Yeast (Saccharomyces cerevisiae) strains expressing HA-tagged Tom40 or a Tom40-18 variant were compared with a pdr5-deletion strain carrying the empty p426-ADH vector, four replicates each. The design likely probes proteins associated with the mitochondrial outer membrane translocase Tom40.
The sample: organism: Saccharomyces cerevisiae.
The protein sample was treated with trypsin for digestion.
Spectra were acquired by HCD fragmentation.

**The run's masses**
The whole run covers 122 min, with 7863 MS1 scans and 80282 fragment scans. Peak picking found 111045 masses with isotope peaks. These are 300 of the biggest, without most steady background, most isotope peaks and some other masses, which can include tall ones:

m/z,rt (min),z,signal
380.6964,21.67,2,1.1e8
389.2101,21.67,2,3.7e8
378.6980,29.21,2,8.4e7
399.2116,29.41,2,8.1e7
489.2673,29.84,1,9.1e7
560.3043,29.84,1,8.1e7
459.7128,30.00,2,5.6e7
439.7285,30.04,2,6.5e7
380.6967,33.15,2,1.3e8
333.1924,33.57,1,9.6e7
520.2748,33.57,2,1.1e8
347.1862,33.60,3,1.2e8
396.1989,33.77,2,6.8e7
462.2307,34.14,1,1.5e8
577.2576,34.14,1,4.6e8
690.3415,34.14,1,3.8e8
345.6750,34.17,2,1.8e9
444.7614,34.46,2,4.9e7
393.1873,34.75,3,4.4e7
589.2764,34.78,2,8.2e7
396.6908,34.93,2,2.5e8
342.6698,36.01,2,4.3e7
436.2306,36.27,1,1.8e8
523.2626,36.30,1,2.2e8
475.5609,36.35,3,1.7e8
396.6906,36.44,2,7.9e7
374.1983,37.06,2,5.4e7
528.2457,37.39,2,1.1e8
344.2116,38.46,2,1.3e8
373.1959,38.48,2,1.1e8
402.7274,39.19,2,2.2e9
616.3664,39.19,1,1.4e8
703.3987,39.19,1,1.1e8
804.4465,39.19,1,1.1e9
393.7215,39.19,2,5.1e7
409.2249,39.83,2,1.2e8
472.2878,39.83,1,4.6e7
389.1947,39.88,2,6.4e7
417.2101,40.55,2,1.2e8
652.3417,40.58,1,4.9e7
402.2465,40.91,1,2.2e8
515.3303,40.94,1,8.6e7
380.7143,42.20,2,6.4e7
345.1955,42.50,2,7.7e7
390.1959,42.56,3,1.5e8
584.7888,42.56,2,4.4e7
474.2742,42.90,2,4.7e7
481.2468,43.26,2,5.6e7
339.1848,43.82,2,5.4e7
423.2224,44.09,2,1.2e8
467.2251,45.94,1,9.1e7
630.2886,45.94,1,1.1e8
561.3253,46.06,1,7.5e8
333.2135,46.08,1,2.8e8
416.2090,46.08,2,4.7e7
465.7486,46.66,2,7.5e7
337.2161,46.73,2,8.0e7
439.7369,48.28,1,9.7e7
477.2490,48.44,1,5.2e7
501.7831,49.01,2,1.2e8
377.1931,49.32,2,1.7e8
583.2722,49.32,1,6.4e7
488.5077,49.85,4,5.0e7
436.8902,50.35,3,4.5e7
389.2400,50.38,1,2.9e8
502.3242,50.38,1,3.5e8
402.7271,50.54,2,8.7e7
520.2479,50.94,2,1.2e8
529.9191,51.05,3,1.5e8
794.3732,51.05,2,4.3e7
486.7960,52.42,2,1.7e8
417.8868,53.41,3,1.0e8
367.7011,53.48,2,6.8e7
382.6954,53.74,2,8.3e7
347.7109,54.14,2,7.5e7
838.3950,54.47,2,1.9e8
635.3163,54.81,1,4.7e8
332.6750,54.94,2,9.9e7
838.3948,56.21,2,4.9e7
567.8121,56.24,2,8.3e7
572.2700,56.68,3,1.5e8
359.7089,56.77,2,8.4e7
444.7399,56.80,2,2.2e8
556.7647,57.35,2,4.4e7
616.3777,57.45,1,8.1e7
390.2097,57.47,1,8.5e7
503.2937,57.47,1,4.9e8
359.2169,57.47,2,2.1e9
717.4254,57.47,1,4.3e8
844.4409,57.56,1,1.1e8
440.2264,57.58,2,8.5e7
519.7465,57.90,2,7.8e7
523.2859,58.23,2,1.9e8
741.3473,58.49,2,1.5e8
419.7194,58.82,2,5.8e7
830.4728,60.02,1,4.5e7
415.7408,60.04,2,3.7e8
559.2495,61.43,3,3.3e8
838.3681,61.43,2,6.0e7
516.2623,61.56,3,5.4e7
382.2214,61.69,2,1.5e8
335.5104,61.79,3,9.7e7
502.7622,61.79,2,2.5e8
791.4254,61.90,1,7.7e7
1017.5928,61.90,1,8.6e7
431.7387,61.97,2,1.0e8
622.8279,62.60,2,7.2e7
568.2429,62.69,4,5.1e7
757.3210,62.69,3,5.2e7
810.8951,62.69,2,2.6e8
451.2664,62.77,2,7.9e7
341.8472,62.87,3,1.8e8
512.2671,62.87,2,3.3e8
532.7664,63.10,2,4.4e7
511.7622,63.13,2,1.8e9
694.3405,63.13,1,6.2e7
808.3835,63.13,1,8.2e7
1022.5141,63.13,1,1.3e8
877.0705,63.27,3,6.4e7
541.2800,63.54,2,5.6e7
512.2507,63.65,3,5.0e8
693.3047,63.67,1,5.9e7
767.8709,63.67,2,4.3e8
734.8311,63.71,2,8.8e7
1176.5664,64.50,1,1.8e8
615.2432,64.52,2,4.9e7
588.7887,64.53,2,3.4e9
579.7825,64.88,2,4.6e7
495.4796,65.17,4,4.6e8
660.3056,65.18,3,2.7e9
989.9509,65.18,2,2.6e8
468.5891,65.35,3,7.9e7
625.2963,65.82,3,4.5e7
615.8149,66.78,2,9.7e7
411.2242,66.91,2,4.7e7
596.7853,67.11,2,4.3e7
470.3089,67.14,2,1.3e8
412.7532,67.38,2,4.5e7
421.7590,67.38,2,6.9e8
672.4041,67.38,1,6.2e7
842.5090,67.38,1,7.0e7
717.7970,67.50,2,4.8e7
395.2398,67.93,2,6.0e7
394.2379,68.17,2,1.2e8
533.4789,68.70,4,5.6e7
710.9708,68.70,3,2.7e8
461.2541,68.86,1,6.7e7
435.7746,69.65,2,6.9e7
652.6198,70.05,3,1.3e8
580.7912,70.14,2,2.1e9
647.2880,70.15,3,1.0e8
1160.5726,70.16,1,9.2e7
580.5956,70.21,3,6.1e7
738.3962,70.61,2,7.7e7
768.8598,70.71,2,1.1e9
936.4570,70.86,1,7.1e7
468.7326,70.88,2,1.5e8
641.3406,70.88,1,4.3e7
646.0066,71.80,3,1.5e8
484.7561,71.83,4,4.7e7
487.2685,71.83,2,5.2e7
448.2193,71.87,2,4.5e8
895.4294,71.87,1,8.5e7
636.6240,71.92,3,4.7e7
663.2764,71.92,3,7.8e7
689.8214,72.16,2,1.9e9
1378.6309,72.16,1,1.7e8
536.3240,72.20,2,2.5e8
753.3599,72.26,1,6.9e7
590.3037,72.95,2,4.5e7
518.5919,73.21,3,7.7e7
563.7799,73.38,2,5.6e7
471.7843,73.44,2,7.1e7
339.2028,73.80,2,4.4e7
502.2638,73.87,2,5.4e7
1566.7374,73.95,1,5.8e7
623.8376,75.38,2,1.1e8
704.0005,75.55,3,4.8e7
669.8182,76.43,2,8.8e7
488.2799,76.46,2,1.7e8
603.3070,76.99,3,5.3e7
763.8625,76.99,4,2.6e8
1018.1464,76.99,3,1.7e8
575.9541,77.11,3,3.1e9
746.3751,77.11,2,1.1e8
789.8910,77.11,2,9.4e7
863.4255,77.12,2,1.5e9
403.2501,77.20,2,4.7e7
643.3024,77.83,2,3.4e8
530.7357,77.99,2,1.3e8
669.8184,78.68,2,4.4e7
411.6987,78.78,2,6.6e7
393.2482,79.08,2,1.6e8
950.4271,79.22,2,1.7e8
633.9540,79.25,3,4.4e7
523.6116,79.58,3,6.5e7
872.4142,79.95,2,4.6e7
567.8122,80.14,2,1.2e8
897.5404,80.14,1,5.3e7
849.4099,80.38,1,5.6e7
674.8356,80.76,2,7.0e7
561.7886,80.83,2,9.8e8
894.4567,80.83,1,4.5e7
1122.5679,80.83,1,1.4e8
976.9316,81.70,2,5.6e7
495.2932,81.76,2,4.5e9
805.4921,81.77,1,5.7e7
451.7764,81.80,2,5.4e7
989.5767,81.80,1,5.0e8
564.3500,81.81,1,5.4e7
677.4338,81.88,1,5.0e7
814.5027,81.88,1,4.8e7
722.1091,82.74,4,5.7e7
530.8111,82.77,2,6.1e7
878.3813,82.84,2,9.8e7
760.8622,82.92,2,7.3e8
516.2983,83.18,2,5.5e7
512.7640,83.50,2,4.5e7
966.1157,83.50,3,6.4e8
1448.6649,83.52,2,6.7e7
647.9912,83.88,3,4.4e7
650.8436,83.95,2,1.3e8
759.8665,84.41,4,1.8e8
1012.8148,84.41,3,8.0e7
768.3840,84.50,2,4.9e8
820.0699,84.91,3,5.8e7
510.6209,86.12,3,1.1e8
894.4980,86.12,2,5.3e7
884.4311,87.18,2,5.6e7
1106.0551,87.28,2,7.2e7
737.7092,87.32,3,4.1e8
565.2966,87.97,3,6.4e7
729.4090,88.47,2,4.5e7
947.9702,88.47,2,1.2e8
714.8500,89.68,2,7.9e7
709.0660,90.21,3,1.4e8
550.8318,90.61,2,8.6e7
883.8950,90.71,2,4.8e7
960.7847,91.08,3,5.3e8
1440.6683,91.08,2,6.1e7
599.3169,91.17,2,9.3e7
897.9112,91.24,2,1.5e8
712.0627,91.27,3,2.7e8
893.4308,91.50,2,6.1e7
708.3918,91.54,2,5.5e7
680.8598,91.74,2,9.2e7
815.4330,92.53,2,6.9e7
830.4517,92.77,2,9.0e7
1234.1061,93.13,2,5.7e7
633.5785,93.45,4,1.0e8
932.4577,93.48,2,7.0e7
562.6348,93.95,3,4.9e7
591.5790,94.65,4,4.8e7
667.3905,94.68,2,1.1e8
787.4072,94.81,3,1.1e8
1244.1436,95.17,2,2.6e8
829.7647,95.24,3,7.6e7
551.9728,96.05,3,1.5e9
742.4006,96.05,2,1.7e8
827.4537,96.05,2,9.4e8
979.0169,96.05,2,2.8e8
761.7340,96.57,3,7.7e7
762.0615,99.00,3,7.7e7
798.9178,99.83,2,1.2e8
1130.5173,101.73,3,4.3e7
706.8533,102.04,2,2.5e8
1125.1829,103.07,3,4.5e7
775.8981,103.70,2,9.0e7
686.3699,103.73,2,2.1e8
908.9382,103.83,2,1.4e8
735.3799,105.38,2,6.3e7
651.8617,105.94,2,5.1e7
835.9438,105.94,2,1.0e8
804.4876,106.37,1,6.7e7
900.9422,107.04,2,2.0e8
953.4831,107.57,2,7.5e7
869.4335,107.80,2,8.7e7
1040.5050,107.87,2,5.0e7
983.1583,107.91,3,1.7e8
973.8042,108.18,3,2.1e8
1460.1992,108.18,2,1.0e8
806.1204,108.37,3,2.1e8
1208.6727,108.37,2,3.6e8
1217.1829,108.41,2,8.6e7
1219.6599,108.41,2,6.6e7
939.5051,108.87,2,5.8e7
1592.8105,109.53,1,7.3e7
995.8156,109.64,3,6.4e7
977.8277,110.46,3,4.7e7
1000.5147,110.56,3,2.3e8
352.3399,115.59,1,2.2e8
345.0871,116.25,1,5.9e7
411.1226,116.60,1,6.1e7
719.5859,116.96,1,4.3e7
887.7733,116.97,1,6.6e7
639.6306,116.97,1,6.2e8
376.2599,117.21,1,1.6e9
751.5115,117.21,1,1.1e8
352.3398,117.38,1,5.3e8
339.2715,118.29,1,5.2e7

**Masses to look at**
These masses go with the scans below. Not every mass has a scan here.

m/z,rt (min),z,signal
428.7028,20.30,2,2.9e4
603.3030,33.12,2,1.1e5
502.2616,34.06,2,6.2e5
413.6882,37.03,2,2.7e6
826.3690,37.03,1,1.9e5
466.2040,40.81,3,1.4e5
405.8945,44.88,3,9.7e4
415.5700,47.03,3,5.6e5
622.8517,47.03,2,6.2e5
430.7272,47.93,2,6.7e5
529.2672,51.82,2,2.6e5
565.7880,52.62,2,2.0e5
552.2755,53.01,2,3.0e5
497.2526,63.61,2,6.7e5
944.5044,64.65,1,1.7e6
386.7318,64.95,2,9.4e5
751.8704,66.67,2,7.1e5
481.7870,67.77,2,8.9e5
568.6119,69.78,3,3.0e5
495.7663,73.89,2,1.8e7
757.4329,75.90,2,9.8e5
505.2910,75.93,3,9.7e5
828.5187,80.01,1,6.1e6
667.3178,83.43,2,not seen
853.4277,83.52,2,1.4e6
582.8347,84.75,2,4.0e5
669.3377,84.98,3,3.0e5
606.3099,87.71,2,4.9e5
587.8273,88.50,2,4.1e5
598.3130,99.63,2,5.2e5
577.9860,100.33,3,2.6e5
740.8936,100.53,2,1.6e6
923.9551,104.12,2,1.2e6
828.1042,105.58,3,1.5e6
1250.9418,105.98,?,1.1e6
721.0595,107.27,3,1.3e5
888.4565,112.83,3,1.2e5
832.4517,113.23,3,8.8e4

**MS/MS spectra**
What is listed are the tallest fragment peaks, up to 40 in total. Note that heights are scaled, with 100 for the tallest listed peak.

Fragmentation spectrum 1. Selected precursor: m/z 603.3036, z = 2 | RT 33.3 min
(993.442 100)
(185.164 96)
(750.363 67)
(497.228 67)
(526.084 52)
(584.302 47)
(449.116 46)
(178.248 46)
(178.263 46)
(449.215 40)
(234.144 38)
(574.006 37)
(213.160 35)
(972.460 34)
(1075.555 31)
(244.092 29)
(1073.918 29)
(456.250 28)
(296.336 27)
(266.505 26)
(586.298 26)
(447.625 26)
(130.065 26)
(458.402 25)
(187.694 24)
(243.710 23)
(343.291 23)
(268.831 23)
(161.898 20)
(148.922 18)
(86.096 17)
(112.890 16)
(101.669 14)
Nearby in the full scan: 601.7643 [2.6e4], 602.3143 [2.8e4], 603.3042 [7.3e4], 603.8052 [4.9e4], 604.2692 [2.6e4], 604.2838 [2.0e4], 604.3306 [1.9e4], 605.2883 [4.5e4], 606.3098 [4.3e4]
What each peak is:
y2 +SK 234.144
y7 750.363
y9 +NE 993.442
y9²⁺ 497.228
b2 +IV 213.160
b4 +NE 456.250
b9 972.460
a2 185.164
int. NE 244.092
imm. L/I 86.096
Proposed sequence: IVNEASDKDSK - 90%

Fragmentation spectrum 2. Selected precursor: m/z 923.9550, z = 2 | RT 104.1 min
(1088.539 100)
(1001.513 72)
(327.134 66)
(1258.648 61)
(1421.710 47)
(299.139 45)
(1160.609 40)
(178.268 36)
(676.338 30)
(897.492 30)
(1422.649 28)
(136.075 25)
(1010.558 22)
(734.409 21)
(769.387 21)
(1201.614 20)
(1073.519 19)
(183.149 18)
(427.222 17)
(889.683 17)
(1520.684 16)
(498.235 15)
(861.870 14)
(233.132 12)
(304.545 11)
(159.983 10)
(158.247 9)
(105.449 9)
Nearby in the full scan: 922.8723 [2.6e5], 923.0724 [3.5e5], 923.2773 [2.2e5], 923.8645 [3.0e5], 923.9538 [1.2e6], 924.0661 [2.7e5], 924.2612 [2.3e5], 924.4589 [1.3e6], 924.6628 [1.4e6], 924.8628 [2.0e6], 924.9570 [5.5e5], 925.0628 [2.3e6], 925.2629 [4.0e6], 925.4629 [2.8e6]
What each peak is:
y5 676.338
y8 +PLD 1001.513
y9 +S 1088.539
y10 +I 1201.614
y11 +G 1258.648
y12 +Y 1421.710
b2 +YY 327.134
a2 299.139
imm. Y 136.075
Proposed sequence: YYVYGISPLDFEQPR - 99%

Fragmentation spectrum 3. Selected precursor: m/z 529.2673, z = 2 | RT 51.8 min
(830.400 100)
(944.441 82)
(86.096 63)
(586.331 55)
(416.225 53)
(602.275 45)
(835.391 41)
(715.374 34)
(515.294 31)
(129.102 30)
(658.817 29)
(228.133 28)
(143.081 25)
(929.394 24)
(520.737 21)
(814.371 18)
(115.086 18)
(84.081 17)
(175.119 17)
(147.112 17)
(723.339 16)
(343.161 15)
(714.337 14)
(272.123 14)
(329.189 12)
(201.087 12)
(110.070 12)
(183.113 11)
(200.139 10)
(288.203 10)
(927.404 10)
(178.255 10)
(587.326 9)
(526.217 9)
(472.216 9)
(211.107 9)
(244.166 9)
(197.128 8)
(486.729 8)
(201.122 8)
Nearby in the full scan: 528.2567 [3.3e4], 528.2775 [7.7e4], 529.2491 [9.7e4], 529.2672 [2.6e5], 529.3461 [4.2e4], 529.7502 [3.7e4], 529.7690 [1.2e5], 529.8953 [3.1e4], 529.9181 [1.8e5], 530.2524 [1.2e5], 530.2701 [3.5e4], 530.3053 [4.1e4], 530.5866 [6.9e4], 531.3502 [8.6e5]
What each peak is:
y1 +R 175.119
y3 +GP 329.189
y4 +S 416.225
y5 +V 515.294
y6 +A 586.331
y7 +E 715.374
y8 +D 830.400
y9 +N 944.441
b2 +IN 228.133
b3 +D 343.161
b2-NH3 211.107
b5-NH3 526.217
a2 200.139
int. EA 201.087
imm. L/I 86.096
Proposed sequence: INDEAVSGPR - 99%

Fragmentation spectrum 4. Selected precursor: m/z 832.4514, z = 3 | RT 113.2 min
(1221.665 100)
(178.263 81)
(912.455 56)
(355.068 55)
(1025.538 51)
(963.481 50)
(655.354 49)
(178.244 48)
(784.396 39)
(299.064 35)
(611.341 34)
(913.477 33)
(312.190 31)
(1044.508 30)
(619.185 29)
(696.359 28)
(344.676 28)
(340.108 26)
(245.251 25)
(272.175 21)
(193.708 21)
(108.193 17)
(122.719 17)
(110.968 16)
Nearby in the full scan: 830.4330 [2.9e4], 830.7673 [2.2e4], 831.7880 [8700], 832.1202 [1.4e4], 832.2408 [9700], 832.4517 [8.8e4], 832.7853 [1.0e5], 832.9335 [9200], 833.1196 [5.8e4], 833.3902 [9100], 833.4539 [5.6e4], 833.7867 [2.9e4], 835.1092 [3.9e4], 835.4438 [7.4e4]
What each peak is:
y5 655.354
y6 +E 784.396
y7 +Q 912.455
y8 +L 1025.538
y10 +PV 1221.665
int. PLT 312.190
Proposed sequence: VLLQM[Oxidation]TNFPLTPVLQEFFSVR - 90%

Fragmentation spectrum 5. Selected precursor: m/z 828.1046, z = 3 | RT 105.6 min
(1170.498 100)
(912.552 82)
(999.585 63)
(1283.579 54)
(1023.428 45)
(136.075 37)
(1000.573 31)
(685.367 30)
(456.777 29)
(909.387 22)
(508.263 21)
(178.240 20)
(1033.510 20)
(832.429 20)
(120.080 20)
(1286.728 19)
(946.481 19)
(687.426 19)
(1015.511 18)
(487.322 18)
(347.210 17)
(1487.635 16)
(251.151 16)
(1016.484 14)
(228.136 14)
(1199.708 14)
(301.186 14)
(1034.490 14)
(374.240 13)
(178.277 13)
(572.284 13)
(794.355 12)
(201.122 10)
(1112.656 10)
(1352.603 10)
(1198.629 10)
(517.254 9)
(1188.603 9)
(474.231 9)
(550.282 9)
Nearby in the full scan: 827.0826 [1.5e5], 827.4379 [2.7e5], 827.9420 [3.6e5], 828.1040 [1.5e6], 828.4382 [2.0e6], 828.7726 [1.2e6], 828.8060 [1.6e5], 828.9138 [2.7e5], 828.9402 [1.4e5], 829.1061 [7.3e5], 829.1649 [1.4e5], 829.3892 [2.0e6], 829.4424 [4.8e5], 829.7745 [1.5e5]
What each peak is:
y3 +NLK 374.240
y4 +L 487.322
y8 912.552
y8²⁺ 456.777
y9 +S 999.585
y10 +L 1112.656
y11 +S 1199.708
y12 +S 1286.728
b2 +IH 251.151
b5 +SSF 572.284
b6 +L 685.367
b7 +F 832.429
b8 +N 946.481
b9 +S 1033.510
b9²⁺ 517.254
b9-H2O 1015.511
b9-NH3 1016.484
b9-H2O²⁺ 508.263
int. SL 201.122
int. LN 228.136
imm. F 120.080
imm. Y 136.075
Proposed sequence: IHSSFLFNSYSSLSPQSILNLK - 99%

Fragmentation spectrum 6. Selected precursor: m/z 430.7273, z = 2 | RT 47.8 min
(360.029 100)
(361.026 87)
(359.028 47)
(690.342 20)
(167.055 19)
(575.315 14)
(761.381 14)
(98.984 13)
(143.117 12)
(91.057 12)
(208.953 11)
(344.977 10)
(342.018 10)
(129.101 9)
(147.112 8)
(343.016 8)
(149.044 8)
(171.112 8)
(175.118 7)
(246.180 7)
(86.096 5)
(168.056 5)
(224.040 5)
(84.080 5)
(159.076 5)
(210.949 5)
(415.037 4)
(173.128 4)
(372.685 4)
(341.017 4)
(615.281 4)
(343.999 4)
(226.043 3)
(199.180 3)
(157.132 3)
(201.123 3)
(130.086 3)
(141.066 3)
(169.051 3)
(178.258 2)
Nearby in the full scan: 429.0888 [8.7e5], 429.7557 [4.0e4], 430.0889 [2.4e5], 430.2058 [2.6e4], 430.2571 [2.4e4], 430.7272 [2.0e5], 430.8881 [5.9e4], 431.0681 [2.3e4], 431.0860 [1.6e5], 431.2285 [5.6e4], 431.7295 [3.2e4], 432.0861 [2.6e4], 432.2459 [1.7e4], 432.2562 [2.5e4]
What each peak is:
y1 +R 175.118
y5 575.315
y6 +D 690.342
y7 +A 761.381
b2 +VA 171.112
y7-NH3²⁺ 372.685
a2 143.117
imm. L/I 86.096
Proposed sequence: VADGTLER - 98%

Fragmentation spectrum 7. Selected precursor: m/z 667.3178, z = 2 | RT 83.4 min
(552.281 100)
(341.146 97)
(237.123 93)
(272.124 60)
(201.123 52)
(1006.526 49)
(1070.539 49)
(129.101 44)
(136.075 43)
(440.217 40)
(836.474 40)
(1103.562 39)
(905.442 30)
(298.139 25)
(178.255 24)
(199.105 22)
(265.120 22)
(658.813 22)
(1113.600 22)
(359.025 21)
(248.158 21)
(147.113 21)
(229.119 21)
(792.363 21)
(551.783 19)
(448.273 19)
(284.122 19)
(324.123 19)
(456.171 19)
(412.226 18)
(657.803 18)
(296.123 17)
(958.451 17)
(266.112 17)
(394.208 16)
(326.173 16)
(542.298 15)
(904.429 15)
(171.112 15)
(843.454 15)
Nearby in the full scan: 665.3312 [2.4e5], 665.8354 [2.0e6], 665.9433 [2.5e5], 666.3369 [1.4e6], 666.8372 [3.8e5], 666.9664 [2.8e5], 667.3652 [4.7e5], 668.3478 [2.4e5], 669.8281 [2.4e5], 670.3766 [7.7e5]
What each peak is:
y1 +K 147.113
y2 +T 248.158
y4 +FF 542.298
y7 +TSI 843.454
y1-H2O 129.101
parent-NH3²⁺ 658.813
Proposed sequence: SSNSDTSIFFTK - 75%

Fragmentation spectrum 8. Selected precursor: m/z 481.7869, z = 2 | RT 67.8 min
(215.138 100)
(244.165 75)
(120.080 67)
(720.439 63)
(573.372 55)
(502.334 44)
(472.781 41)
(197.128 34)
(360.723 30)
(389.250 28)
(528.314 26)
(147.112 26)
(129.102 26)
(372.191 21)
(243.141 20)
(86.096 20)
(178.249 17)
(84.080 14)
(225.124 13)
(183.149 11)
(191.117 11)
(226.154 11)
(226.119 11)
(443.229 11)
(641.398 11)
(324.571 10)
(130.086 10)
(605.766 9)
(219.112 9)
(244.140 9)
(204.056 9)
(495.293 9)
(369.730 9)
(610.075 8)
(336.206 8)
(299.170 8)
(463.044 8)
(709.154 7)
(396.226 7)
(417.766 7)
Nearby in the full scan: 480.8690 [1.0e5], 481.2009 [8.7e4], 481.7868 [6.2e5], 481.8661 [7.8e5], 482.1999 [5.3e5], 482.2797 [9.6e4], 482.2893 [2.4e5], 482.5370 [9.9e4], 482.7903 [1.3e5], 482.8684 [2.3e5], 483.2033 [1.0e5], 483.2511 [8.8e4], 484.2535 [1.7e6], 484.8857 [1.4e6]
What each peak is:
y1 +K 147.112
y3 +NK 389.250
y4 +I 502.334
y5 +A 573.372
y6 +F 720.439
y6²⁺ 360.723
y1-H2O 129.102
y1-NH3 130.086
b2-H2O 225.124
b3-H2O 372.191
b4-H2O 443.229
a2 215.138
parent-H2O²⁺ 472.781
int. FA-CO 191.117
int. FA 219.112
int. AIN 299.170
imm. K-NH3 84.080
imm. L/I 86.096
imm. F 120.080
Proposed sequence: ELFAINKK - 99%

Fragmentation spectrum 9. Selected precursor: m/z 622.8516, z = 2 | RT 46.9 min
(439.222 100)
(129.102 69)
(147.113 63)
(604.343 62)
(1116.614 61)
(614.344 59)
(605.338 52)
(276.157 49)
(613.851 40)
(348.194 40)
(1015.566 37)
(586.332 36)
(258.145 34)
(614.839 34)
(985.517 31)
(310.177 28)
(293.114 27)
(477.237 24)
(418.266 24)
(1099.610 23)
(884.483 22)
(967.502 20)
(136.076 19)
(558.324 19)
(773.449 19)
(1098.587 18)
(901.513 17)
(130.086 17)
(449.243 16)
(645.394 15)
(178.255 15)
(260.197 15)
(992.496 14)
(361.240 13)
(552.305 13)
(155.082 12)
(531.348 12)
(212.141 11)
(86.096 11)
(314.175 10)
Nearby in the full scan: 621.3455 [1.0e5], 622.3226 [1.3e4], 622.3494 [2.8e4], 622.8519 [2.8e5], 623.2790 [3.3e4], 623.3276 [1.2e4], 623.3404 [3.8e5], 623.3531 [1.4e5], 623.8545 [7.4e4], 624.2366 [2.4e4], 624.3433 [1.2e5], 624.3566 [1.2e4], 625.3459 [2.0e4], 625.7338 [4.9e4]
What each peak is:
y1 +K 147.113
y2 +I 260.197
y3 +T 361.240
y4 +G 418.266
y5 +L 531.348
y6 +N 645.394
y7 +Q 773.449
y8 +Q 901.513
y9 +N 1015.566
y10 +T 1116.614
b9 985.517
b10 +I 1098.587
y1-H2O 129.102
y1-NH3 130.086
y8-NH3 884.483
b2-H2O 212.141
b9-H2O 967.502
parent-H2O²⁺ 613.851
parent-NH3²⁺ 614.344
imm. L/I 86.096
Proposed sequence: KTNQQNLGTIK - 99%

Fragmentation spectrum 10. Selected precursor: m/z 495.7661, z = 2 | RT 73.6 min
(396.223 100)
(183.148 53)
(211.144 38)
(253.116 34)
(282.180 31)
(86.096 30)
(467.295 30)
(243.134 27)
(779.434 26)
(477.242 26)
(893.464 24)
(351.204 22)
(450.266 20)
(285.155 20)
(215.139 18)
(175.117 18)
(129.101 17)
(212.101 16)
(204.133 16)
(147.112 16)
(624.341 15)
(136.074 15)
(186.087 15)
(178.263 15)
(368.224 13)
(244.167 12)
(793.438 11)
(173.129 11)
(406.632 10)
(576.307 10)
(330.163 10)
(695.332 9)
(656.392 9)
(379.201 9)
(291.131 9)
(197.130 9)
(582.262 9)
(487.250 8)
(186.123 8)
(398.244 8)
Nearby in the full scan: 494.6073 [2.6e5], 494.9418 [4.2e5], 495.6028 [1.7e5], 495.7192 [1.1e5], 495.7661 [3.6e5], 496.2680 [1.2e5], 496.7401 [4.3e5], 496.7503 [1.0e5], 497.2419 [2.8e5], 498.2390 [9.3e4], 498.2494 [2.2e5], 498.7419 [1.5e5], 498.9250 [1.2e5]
What each peak is:
y1 +K 147.112
y2 +G 204.133
y3 +F 351.204
y4 +V 450.266
y5²⁺ +L 282.180
y7 +SE 779.434
y8 +N 893.464
b2 +PN 212.101
y1-H2O 129.101
y2-H2O 186.123
parent-NH3²⁺ 487.250
int. SEL 330.163
imm. L/I 86.096
Proposed sequence: PNSELVFGK - 99%

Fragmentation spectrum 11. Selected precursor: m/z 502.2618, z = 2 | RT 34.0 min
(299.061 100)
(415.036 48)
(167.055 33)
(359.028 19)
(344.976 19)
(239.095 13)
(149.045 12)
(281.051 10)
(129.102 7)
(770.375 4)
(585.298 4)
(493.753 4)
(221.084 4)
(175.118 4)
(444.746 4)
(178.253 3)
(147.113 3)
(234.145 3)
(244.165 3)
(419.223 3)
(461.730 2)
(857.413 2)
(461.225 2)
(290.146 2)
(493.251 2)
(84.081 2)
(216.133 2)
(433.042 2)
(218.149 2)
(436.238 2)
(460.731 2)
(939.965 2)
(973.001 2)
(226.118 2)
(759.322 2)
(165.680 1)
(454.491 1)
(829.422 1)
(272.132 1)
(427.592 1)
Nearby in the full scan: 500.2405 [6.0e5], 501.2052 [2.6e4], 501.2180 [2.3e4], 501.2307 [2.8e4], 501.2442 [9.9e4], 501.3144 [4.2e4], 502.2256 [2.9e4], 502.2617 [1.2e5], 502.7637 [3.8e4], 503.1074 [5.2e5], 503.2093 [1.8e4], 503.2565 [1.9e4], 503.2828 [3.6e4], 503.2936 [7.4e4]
What each peak is:
y1 +K 147.113
y2 +S 234.145
y4 +AN 419.223
y8²⁺ 444.746
b2 +DR 272.132
b5 +VVD 585.298
b7 +AN 770.375
b8 +S 857.413
y1-H2O 129.102
y2-H2O 216.133
y8-NH3²⁺ 436.238
parent-H2O²⁺ 493.251
parent-NH3²⁺ 493.753
imm. K-NH3 84.081
Proposed sequence: DRVVDANSK - 80%

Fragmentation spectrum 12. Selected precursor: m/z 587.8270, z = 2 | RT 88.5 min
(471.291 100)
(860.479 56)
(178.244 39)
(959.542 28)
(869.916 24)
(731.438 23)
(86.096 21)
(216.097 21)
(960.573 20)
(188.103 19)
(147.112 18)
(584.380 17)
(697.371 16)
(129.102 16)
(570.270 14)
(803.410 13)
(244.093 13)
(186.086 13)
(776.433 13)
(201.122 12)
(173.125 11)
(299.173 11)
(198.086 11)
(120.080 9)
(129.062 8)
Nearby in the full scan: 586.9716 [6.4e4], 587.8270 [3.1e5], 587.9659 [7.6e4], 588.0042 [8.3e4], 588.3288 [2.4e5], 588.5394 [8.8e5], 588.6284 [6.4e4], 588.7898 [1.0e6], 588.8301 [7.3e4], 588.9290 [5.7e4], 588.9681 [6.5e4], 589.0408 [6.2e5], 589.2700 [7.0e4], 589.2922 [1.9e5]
What each peak is:
y1 +K 147.112
y4 +PNL 471.291
y5 +I 584.380
y6 +F 731.438
y7 +E 860.479
y8 +V 959.542
b2 +NT 216.097
y1-H2O 129.102
b2-H2O 198.086
a2 188.103
int. TV 201.122
imm. L/I 86.096
imm. F 120.080
Proposed sequence: NTVEFIPNLK - 99%

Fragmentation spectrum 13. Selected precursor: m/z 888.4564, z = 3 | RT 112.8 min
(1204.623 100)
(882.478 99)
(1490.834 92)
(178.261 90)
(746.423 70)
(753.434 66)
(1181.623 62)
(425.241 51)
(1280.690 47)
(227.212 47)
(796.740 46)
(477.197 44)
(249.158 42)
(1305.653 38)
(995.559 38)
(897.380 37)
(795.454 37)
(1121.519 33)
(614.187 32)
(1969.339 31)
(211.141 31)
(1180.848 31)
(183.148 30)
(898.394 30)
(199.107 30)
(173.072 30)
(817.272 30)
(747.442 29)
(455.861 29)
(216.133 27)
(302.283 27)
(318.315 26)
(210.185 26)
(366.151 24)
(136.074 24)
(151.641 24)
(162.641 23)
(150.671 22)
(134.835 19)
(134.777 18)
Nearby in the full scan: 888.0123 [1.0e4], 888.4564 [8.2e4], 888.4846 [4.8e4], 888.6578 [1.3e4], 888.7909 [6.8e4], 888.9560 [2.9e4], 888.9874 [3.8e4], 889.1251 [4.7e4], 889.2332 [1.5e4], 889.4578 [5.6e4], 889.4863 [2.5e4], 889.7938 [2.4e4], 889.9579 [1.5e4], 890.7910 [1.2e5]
What each peak is:
y7 753.434
y8 +E 882.478
y9 +I 995.559
y11 +DA 1181.623
y12 +V 1280.690
y14 +PI 1490.834
y15²⁺ +V 795.454
a2 249.158
int. PIVD 425.241
int. PTYD 477.197
imm. Y 136.074
Proposed sequence: IYPTYDFC[+71.0371]VPIVDAIEGVTHALR - 90%

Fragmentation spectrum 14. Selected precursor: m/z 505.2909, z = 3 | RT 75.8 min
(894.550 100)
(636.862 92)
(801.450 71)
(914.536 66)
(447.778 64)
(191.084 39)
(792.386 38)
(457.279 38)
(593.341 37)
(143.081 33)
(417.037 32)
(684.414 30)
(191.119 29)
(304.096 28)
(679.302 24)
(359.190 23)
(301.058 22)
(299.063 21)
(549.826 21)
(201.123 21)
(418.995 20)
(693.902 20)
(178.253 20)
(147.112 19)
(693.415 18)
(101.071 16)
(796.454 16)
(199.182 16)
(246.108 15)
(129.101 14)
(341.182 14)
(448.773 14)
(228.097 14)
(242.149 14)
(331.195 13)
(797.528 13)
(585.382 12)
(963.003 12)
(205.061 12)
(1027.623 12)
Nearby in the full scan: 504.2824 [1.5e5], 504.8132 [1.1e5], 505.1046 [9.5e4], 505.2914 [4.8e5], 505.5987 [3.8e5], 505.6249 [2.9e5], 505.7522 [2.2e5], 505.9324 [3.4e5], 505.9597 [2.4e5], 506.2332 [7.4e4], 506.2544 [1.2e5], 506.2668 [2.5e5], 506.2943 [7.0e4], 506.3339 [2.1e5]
What each peak is:
y1 +K 147.112
y4 +PNV 457.279
y5 +K 585.382
y7 +SE 801.450
y8 +L 914.536
y9 +I 1027.623
y10²⁺ +A 549.826
y11²⁺ +S 593.341
y12²⁺ +S 636.862
y13²⁺ +L 693.415
b3 +GAL 242.149
y1-H2O 129.101
a2 101.071
int. SSA-H2O 228.097
int. SSA 246.108
Proposed sequence: GALSSAILSEKPNVK - 99%

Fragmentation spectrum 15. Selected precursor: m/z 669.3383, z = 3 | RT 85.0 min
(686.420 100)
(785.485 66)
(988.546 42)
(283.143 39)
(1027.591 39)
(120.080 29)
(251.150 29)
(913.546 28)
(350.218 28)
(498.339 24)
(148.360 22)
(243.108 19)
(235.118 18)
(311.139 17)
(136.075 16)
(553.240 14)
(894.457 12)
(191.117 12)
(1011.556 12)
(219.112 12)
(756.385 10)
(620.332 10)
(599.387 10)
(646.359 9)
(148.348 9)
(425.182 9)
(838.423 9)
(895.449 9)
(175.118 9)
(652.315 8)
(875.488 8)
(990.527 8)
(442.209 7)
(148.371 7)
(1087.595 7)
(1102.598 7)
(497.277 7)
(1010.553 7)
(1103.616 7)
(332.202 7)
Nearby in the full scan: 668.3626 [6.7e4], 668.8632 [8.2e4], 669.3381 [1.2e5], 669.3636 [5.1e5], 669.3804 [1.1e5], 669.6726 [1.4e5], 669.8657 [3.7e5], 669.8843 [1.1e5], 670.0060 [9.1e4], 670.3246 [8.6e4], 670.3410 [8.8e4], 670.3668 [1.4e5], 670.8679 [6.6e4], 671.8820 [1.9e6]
What each peak is:
y9 1011.556
y13²⁺ 756.385
y15²⁺ +LY 894.457
b2 +FA 219.112
b3 +L 332.202
y9-H2O²⁺ 497.277
a2 191.117
imm. F 120.080
imm. Y 136.075
Proposed sequence: FALYTDFHHTVTPLSEK - 90%

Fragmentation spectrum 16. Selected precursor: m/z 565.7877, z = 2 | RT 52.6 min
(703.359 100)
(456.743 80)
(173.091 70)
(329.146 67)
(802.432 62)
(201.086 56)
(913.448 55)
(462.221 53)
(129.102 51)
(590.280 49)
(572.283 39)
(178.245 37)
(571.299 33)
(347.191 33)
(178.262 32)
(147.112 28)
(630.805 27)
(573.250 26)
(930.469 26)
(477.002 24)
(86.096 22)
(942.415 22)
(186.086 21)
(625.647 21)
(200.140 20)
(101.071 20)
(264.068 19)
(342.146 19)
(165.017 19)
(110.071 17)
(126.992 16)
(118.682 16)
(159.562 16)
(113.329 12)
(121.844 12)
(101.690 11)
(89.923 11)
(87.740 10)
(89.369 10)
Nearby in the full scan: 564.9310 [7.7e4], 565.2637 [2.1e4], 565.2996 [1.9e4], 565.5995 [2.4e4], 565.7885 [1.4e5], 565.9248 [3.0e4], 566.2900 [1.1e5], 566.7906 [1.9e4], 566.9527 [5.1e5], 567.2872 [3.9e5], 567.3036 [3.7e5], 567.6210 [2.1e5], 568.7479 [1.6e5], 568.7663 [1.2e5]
What each peak is:
y1 +K 147.112
y3 +AE 347.191
y4 +N[Deamidated] 462.221
y5 +Q 590.280
y6 +L 703.359
y7 +V 802.432
b2 +AE 201.086
b3 +Q 329.146
y1-H2O 129.102
y5-NH3 573.250
y8-NH3 913.448
y8-H2O²⁺ 456.743
a2 173.091
imm. L/I 86.096
imm. Q 101.071
Proposed sequence: AEQVLQN[Deamidated]AEK - 98%

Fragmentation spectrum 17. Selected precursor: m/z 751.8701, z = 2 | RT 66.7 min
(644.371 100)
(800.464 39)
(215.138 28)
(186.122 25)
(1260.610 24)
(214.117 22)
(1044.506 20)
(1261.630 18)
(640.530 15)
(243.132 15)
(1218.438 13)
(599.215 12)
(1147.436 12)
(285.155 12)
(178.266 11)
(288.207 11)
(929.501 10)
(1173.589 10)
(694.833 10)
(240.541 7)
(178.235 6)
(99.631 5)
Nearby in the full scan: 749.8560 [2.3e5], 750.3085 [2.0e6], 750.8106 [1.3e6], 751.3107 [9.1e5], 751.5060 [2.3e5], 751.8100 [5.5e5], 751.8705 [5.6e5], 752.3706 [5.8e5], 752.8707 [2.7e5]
What each peak is:
y2 +IR 288.207
y6 644.371
y8 +GV 800.464
y9 +E 929.501
y11 +ED 1173.589
y12 +S 1260.610
b2 +LE 243.132
a2 215.138
Proposed sequence: LESEDEGVPSTAIR - 90%

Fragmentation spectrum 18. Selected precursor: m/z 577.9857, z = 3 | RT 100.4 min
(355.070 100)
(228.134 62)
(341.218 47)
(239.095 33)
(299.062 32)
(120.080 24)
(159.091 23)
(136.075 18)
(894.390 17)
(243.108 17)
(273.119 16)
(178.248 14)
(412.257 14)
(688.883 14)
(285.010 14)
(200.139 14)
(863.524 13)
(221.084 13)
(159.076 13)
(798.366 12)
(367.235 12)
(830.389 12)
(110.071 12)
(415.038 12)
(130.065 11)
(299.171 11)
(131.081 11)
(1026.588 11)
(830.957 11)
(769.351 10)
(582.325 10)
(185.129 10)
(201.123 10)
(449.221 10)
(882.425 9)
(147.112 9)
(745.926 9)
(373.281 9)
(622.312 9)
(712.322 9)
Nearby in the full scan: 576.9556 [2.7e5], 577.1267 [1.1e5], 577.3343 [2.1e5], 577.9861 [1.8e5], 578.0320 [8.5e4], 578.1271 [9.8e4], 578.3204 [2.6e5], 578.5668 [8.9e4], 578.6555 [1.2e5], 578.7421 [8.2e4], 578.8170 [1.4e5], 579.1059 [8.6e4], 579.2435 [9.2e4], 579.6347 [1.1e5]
What each peak is:
y1 +K 147.112
y3 +LL 373.281
y7 863.524
y8 +Y 1026.588
y9²⁺ +H 582.325
y11²⁺ +VN 688.883
y14²⁺ +GNI 830.957
b3 +AGN 243.108
imm. H 110.071
imm. Y 136.075
Proposed sequence: AGNIVNHYYLVDLLK - 99%

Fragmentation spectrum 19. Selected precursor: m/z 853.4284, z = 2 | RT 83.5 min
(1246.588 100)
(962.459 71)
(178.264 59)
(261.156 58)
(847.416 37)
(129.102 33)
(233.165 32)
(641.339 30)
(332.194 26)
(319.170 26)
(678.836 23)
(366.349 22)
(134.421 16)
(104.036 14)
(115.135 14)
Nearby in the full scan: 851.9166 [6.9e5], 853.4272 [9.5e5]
What each peak is:
y3 +SGR 319.170
y8 847.416
y9 +D 962.459
y12 +GNI 1246.588
b2 +LF 261.156
b3 +A 332.194
a2 233.165
Proposed sequence: LFAQGNIDNDLSVSGR - 90%

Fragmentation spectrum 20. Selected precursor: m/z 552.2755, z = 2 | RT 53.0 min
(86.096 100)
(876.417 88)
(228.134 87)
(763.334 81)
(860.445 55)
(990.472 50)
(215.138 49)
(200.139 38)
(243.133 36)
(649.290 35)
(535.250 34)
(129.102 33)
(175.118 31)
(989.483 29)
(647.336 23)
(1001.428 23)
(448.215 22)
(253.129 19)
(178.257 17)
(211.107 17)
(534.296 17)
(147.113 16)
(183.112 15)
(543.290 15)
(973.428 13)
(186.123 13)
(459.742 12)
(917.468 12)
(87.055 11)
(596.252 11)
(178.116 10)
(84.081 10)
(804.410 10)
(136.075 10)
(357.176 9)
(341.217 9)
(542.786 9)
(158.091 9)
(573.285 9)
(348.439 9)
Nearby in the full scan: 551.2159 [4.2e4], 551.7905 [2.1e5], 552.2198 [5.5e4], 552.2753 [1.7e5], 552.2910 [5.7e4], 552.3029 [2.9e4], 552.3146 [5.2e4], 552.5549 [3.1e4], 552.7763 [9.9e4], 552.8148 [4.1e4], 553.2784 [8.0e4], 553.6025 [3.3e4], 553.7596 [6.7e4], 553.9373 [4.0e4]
What each peak is:
y1 +R 175.118
y4 +GTD 448.215
y5 +S 535.250
y6 +N 649.290
y7 +N 763.334
y8 +L 876.417
y9 +N 990.472
b2 +IN 228.134
b3 +L 341.217
y1-NH3 158.091
y9-NH3 973.428
b2-NH3 211.107
a2 200.139
imm. L/I 86.096
imm. N 87.055
Proposed sequence: INLNNSGTDR - 99%

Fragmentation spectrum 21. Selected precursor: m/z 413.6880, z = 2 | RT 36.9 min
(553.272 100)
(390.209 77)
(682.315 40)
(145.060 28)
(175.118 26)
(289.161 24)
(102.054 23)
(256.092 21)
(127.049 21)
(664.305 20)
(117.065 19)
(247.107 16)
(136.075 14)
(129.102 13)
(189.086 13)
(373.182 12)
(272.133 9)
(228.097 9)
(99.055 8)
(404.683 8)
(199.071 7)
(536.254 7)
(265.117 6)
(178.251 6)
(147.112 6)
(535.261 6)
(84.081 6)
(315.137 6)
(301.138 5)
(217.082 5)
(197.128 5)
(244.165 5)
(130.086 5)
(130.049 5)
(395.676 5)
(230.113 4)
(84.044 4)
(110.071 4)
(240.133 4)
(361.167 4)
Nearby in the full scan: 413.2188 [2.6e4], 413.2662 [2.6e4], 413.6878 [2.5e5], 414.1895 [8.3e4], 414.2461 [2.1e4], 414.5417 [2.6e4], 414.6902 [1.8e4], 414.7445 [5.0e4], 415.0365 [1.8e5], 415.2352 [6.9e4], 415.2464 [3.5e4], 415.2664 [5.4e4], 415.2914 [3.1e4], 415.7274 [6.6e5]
What each peak is:
y1 +R 175.118
y2 +N 289.161
y3 +T 390.209
y4 +Y 553.272
y5 +E 682.315
b2 +GS 145.060
y2-NH3 272.133
y3-NH3 373.182
y4-H2O 535.261
y5-H2O 664.305
b2-H2O 127.049
b3-H2O 256.092
a2 117.065
parent-H2O²⁺ 404.683
int. SE-CO 189.086
int. SE-H2O 199.071
int. SE 217.082
int. YT-H2O 247.107
int. YT 265.117
imm. E-H2O 84.044
imm. E 102.054
imm. Y 136.075
Proposed sequence: GSEYTNR - 99%

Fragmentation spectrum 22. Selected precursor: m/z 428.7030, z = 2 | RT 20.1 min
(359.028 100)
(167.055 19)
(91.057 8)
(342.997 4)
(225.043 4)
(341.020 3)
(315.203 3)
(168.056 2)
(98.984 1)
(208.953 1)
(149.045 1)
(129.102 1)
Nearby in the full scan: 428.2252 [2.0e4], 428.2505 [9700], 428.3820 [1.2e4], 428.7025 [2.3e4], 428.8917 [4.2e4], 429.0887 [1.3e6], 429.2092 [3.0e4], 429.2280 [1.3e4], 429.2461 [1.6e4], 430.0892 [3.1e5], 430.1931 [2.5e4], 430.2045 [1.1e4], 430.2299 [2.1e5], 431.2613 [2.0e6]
What each peak is: no ion series assigned
Proposed sequence: no peptide assigned

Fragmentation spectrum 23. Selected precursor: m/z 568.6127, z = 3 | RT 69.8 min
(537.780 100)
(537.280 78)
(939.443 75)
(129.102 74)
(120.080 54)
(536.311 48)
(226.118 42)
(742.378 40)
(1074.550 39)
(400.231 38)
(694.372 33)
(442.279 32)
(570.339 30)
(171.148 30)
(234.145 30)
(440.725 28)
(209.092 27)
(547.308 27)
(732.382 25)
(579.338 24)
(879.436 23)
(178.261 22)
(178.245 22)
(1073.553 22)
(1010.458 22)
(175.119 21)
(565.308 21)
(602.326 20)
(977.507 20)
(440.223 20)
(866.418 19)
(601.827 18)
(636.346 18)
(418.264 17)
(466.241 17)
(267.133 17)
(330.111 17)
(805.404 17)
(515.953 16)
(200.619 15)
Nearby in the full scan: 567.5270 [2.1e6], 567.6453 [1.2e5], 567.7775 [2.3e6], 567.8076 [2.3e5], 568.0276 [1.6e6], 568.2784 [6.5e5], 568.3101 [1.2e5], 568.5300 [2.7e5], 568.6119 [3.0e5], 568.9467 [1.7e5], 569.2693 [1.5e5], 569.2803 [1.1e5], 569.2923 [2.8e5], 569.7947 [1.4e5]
What each peak is:
y2 +SK 234.145
y4 +AI 418.264
y5 +E 547.308
y6 +F 694.372
y8 +GD 866.418
b5 466.241
b6 +V 565.308
b7 +A 636.346
b11 1010.458
y1-H2O 129.102
imm. F 120.080
Proposed sequence: AGTHVVADSGDFEAISK - 99%

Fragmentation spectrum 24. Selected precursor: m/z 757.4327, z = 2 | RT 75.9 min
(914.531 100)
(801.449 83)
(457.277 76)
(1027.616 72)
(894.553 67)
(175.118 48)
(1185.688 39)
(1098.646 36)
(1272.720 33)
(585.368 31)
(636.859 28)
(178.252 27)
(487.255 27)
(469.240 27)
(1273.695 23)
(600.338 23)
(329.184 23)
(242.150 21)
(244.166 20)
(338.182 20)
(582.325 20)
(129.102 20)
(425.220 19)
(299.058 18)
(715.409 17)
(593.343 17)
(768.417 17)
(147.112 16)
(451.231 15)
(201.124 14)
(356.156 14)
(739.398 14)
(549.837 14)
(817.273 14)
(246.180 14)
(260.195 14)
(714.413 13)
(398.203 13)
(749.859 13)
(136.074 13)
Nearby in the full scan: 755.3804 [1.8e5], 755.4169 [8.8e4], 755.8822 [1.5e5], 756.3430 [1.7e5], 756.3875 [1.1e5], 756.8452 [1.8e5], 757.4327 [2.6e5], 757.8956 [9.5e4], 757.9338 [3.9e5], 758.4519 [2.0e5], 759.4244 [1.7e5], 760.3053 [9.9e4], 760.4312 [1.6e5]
The same neutral mass as scan 14, in a different charge state and at about the same time. Recurring here: that scan's y4, y5, y7, y8, y9, y10²⁺, y11²⁺ and y12²⁺.
What each peak is:
y1 +K 147.112
y2 +V 246.180
y4 +PN 457.277
y5 +K 585.368
y6 +E 714.413
y7 +S 801.449
y8 +L 914.531
y9 +I 1027.616
y10 +A 1098.646
y10²⁺ 549.837
y11 +S 1185.688
y11²⁺ 593.343
y12 +S 1272.720
y12²⁺ 636.859
b3 +GAL 242.150
b4 +S 329.184
b6 +SA 487.255
b7 +I 600.338
y1-H2O 129.102
b5-H2O 398.203
b6-H2O 469.240
b7-H2O 582.325
int. LS 201.124
Proposed sequence: GALSSAILSEKPNVK - 99%

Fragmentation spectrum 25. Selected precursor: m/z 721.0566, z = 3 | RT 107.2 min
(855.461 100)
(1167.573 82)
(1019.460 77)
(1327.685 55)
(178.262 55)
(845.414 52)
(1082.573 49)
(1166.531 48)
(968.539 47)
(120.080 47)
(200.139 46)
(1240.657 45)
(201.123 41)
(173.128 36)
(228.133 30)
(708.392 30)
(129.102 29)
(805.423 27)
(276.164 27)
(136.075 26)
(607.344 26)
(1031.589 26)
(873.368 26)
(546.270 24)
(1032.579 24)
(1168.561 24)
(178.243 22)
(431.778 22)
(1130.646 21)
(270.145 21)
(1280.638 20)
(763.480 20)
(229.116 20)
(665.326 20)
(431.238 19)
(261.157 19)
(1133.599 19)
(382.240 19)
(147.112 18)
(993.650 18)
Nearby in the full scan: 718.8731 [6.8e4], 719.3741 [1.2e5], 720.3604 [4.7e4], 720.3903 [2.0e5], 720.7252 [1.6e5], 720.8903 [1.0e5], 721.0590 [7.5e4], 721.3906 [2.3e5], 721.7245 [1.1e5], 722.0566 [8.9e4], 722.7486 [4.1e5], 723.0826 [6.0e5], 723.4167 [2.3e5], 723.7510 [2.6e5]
What each peak is: no ion series assigned
Proposed sequence: unknown

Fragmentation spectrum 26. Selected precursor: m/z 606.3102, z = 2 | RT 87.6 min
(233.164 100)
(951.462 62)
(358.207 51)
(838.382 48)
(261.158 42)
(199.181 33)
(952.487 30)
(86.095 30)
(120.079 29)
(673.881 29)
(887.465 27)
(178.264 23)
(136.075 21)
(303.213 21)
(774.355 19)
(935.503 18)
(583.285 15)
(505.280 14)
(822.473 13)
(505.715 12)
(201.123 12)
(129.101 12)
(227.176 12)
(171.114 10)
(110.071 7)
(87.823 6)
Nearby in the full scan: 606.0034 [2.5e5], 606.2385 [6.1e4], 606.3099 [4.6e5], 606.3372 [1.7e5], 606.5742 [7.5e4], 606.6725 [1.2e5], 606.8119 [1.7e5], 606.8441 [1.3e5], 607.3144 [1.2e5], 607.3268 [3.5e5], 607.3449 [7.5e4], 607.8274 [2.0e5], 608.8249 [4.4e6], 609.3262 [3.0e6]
What each peak is:
y3 +PNK 358.207
y4 +F 505.280
y7 +GM[Oxidation]E 838.382
b2 +FI 261.158
b8 951.462
y1-H2O 129.101
y8-CH4SO 887.465
a2 233.164
int. LG 171.114
int. IL-CO 199.181
int. IL 227.176
imm. L/I 86.095
imm. F 120.079
Proposed sequence: FILGM[Oxidation]EFPNK - 99%

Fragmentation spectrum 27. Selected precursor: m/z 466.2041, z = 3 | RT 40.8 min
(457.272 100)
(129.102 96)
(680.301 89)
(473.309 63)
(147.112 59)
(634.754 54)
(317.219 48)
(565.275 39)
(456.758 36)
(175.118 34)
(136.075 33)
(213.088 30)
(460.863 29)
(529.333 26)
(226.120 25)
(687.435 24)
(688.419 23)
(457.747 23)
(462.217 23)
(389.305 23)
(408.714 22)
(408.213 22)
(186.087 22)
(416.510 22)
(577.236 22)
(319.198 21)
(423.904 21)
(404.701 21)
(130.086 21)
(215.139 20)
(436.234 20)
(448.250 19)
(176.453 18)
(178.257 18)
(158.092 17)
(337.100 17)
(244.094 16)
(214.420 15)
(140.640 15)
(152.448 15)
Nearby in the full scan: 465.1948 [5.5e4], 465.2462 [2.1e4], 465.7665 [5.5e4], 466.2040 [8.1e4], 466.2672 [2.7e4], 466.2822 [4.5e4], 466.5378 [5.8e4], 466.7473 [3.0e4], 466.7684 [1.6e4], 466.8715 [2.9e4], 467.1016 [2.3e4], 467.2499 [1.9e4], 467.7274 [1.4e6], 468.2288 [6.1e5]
What each peak is:
y1 +R 175.118
y3 +NF 436.234
y4 +E 565.275
y5 +D 680.301
y6²⁺ +K 404.701
y7²⁺ +D 462.217
y9²⁺ +DD 577.236
y10²⁺ +D 634.754
y1-NH3 158.092
b2-H2O 226.120
Proposed sequence: KDDDDKDENFR - 99%

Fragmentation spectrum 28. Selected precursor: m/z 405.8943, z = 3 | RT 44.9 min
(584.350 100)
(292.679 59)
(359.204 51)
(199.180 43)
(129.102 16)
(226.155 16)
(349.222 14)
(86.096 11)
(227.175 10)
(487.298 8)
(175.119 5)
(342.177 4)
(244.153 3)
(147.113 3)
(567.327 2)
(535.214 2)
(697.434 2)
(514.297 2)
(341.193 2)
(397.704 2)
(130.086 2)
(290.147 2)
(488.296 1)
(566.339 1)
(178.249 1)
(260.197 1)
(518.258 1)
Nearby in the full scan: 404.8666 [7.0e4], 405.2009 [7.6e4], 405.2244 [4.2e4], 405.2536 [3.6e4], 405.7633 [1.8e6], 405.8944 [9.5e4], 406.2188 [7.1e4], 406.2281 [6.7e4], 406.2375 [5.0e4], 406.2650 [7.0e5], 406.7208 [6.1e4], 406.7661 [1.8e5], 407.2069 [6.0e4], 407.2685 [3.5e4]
What each peak is: no ion series assigned
Proposed sequence: unknown

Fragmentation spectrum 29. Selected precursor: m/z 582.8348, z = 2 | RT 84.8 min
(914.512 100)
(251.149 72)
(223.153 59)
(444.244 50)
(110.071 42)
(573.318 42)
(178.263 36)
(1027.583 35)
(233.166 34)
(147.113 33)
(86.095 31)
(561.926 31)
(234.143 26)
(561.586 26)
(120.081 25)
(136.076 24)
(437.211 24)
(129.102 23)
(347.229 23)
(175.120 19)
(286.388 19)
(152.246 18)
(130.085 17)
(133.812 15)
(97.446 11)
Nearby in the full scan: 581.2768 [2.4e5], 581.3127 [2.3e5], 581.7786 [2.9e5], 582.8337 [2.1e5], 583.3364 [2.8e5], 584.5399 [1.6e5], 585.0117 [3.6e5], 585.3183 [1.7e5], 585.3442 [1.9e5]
What each peak is:
y1 +K 147.113
y2 +S 234.143
y3 +I 347.229
y5 +PE 573.318
y8 +LDL 914.512
y9 +L 1027.583
b2 +HL 251.149
y1-H2O 129.102
y1-NH3 130.085
a2 223.153
imm. L/I 86.095
imm. H 110.071
Proposed sequence: HLLDLPEISK - 99%

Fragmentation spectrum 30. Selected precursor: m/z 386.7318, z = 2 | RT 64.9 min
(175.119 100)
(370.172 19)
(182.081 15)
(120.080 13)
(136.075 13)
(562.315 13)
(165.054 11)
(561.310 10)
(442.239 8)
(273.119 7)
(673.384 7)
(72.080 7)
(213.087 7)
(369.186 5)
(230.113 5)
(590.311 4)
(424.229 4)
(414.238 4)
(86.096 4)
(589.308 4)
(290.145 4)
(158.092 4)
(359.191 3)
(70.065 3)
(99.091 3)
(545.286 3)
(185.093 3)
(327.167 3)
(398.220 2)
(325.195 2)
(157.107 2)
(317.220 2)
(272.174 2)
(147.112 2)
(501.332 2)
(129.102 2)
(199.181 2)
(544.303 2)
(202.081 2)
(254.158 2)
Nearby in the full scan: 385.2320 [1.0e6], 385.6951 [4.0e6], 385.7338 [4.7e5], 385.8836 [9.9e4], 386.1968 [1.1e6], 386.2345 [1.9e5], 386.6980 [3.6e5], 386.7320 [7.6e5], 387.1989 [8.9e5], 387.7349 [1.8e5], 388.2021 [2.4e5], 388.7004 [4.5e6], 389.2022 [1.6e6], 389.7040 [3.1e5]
What each peak is:
y1 +K 147.112
y3 +GI 317.220
y5 +LA 501.332
y7 +GD 673.384
a2 129.102
imm. V 72.080
imm. L/I 86.096
Proposed sequence: VGDLAGIK - 55%

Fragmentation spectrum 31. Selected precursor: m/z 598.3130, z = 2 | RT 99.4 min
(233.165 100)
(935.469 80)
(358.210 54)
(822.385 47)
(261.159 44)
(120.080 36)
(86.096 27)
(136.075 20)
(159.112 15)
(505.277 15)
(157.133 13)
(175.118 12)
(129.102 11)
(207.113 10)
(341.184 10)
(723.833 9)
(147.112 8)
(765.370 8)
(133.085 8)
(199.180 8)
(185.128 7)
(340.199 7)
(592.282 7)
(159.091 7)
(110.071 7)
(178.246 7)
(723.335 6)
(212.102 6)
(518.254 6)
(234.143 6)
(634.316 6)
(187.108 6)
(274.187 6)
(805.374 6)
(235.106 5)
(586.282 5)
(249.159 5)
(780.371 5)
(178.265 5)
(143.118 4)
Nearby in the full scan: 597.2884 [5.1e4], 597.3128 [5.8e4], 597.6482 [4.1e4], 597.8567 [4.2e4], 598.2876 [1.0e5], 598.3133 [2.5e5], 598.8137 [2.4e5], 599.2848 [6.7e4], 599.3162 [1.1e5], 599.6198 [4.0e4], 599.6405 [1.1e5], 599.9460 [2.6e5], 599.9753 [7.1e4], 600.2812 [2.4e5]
Compared with scan 26, the neutral mass is about 15.99 Da lighter. Recurring here: scan 26's b2, y3 and y4. Moved by the same mass: scan 26's b8 to 935.469, y7 to 822.385.
What each peak is:
y1 +K 147.112
y3 +PN 358.210
y4 +F 505.277
y5 +E 634.316
y6 +M 765.370
y7 +G 822.385
b2 +FI 261.159
b8 935.469
y1-H2O 129.102
y3-H2O 340.199
y3-NH3 341.184
a2 233.165
int. PN 212.102
imm. L/I 86.096
imm. F 120.080
Proposed sequence: FILGMEFPNK - 99%

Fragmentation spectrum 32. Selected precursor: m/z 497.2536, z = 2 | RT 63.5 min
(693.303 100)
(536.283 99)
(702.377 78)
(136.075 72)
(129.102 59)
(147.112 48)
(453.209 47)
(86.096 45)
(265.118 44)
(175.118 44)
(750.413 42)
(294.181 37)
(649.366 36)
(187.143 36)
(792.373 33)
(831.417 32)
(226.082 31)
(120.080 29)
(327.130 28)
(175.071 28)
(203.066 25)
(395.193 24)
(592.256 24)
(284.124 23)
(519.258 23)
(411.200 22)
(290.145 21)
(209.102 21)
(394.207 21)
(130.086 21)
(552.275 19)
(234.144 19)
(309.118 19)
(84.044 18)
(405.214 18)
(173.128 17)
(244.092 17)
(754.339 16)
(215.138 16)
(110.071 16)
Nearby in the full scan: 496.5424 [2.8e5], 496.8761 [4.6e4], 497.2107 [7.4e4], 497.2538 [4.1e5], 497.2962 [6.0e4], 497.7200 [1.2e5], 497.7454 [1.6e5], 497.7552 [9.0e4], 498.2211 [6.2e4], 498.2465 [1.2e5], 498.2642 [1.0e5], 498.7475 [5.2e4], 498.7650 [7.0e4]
What each peak is:
y1 +K 147.112
y2 +F 294.181
y4 +NQ 536.283
y5 +L 649.366
y6 +T 750.413
b2 +EN 244.092
y1-H2O 129.102
y1-NH3 130.086
y3-NH3 405.214
y4-NH3 519.258
b2-H2O 226.082
b3-H2O 327.130
imm. E-H2O 84.044
imm. L/I 86.096
imm. F 120.080
Proposed sequence: ENTLNQFK - 99%

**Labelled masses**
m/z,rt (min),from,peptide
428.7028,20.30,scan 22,no label
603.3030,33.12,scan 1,IVNEASDKDSK
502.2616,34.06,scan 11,DRVVDANSK (uncertain)
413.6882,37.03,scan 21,GSEYTNR
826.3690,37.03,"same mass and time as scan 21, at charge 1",GSEYTNR
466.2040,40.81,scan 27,KDDDDKDENFR
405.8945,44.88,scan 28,no label
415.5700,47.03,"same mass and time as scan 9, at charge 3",KTNQQNLGTIK
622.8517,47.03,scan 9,KTNQQNLGTIK
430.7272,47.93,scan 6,VADGTLER
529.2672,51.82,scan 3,INDEAVSGPR
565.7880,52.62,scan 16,AEQVLQN[Deamidated]AEK
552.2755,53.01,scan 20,INLNNSGTDR
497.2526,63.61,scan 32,ENTLNQFK
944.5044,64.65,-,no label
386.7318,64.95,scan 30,VGDLAGIK (uncertain)
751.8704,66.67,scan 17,LESEDEGVPSTAIR
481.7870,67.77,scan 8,ELFAINKK
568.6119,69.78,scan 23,AGTHVVADSGDFEAISK
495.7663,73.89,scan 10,PNSELVFGK
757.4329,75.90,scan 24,GALSSAILSEKPNVK
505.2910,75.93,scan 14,GALSSAILSEKPNVK
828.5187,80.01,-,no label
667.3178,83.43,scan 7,SSNSDTSIFFTK (uncertain)
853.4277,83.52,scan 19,LFAQGNIDNDLSVSGR
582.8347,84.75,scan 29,HLLDLPEISK
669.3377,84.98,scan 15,FALYTDFHHTVTPLSEK
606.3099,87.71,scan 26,FILGM[Oxidation]EFPNK
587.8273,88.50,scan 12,NTVEFIPNLK
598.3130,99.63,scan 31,FILGMEFPNK
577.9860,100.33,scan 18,AGNIVNHYYLVDLLK
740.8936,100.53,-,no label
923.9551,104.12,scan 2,YYVYGISPLDFEQPR
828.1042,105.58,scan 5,IHSSFLFNSYSSLSPQSILNLK
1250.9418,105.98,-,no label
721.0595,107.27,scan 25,no label
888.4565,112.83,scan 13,IYPTYDFC[+71.0371]VPIVDAIEGVTHALR
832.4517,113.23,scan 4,VLLQM[Oxidation]TNFPLTPVLQEFFSVR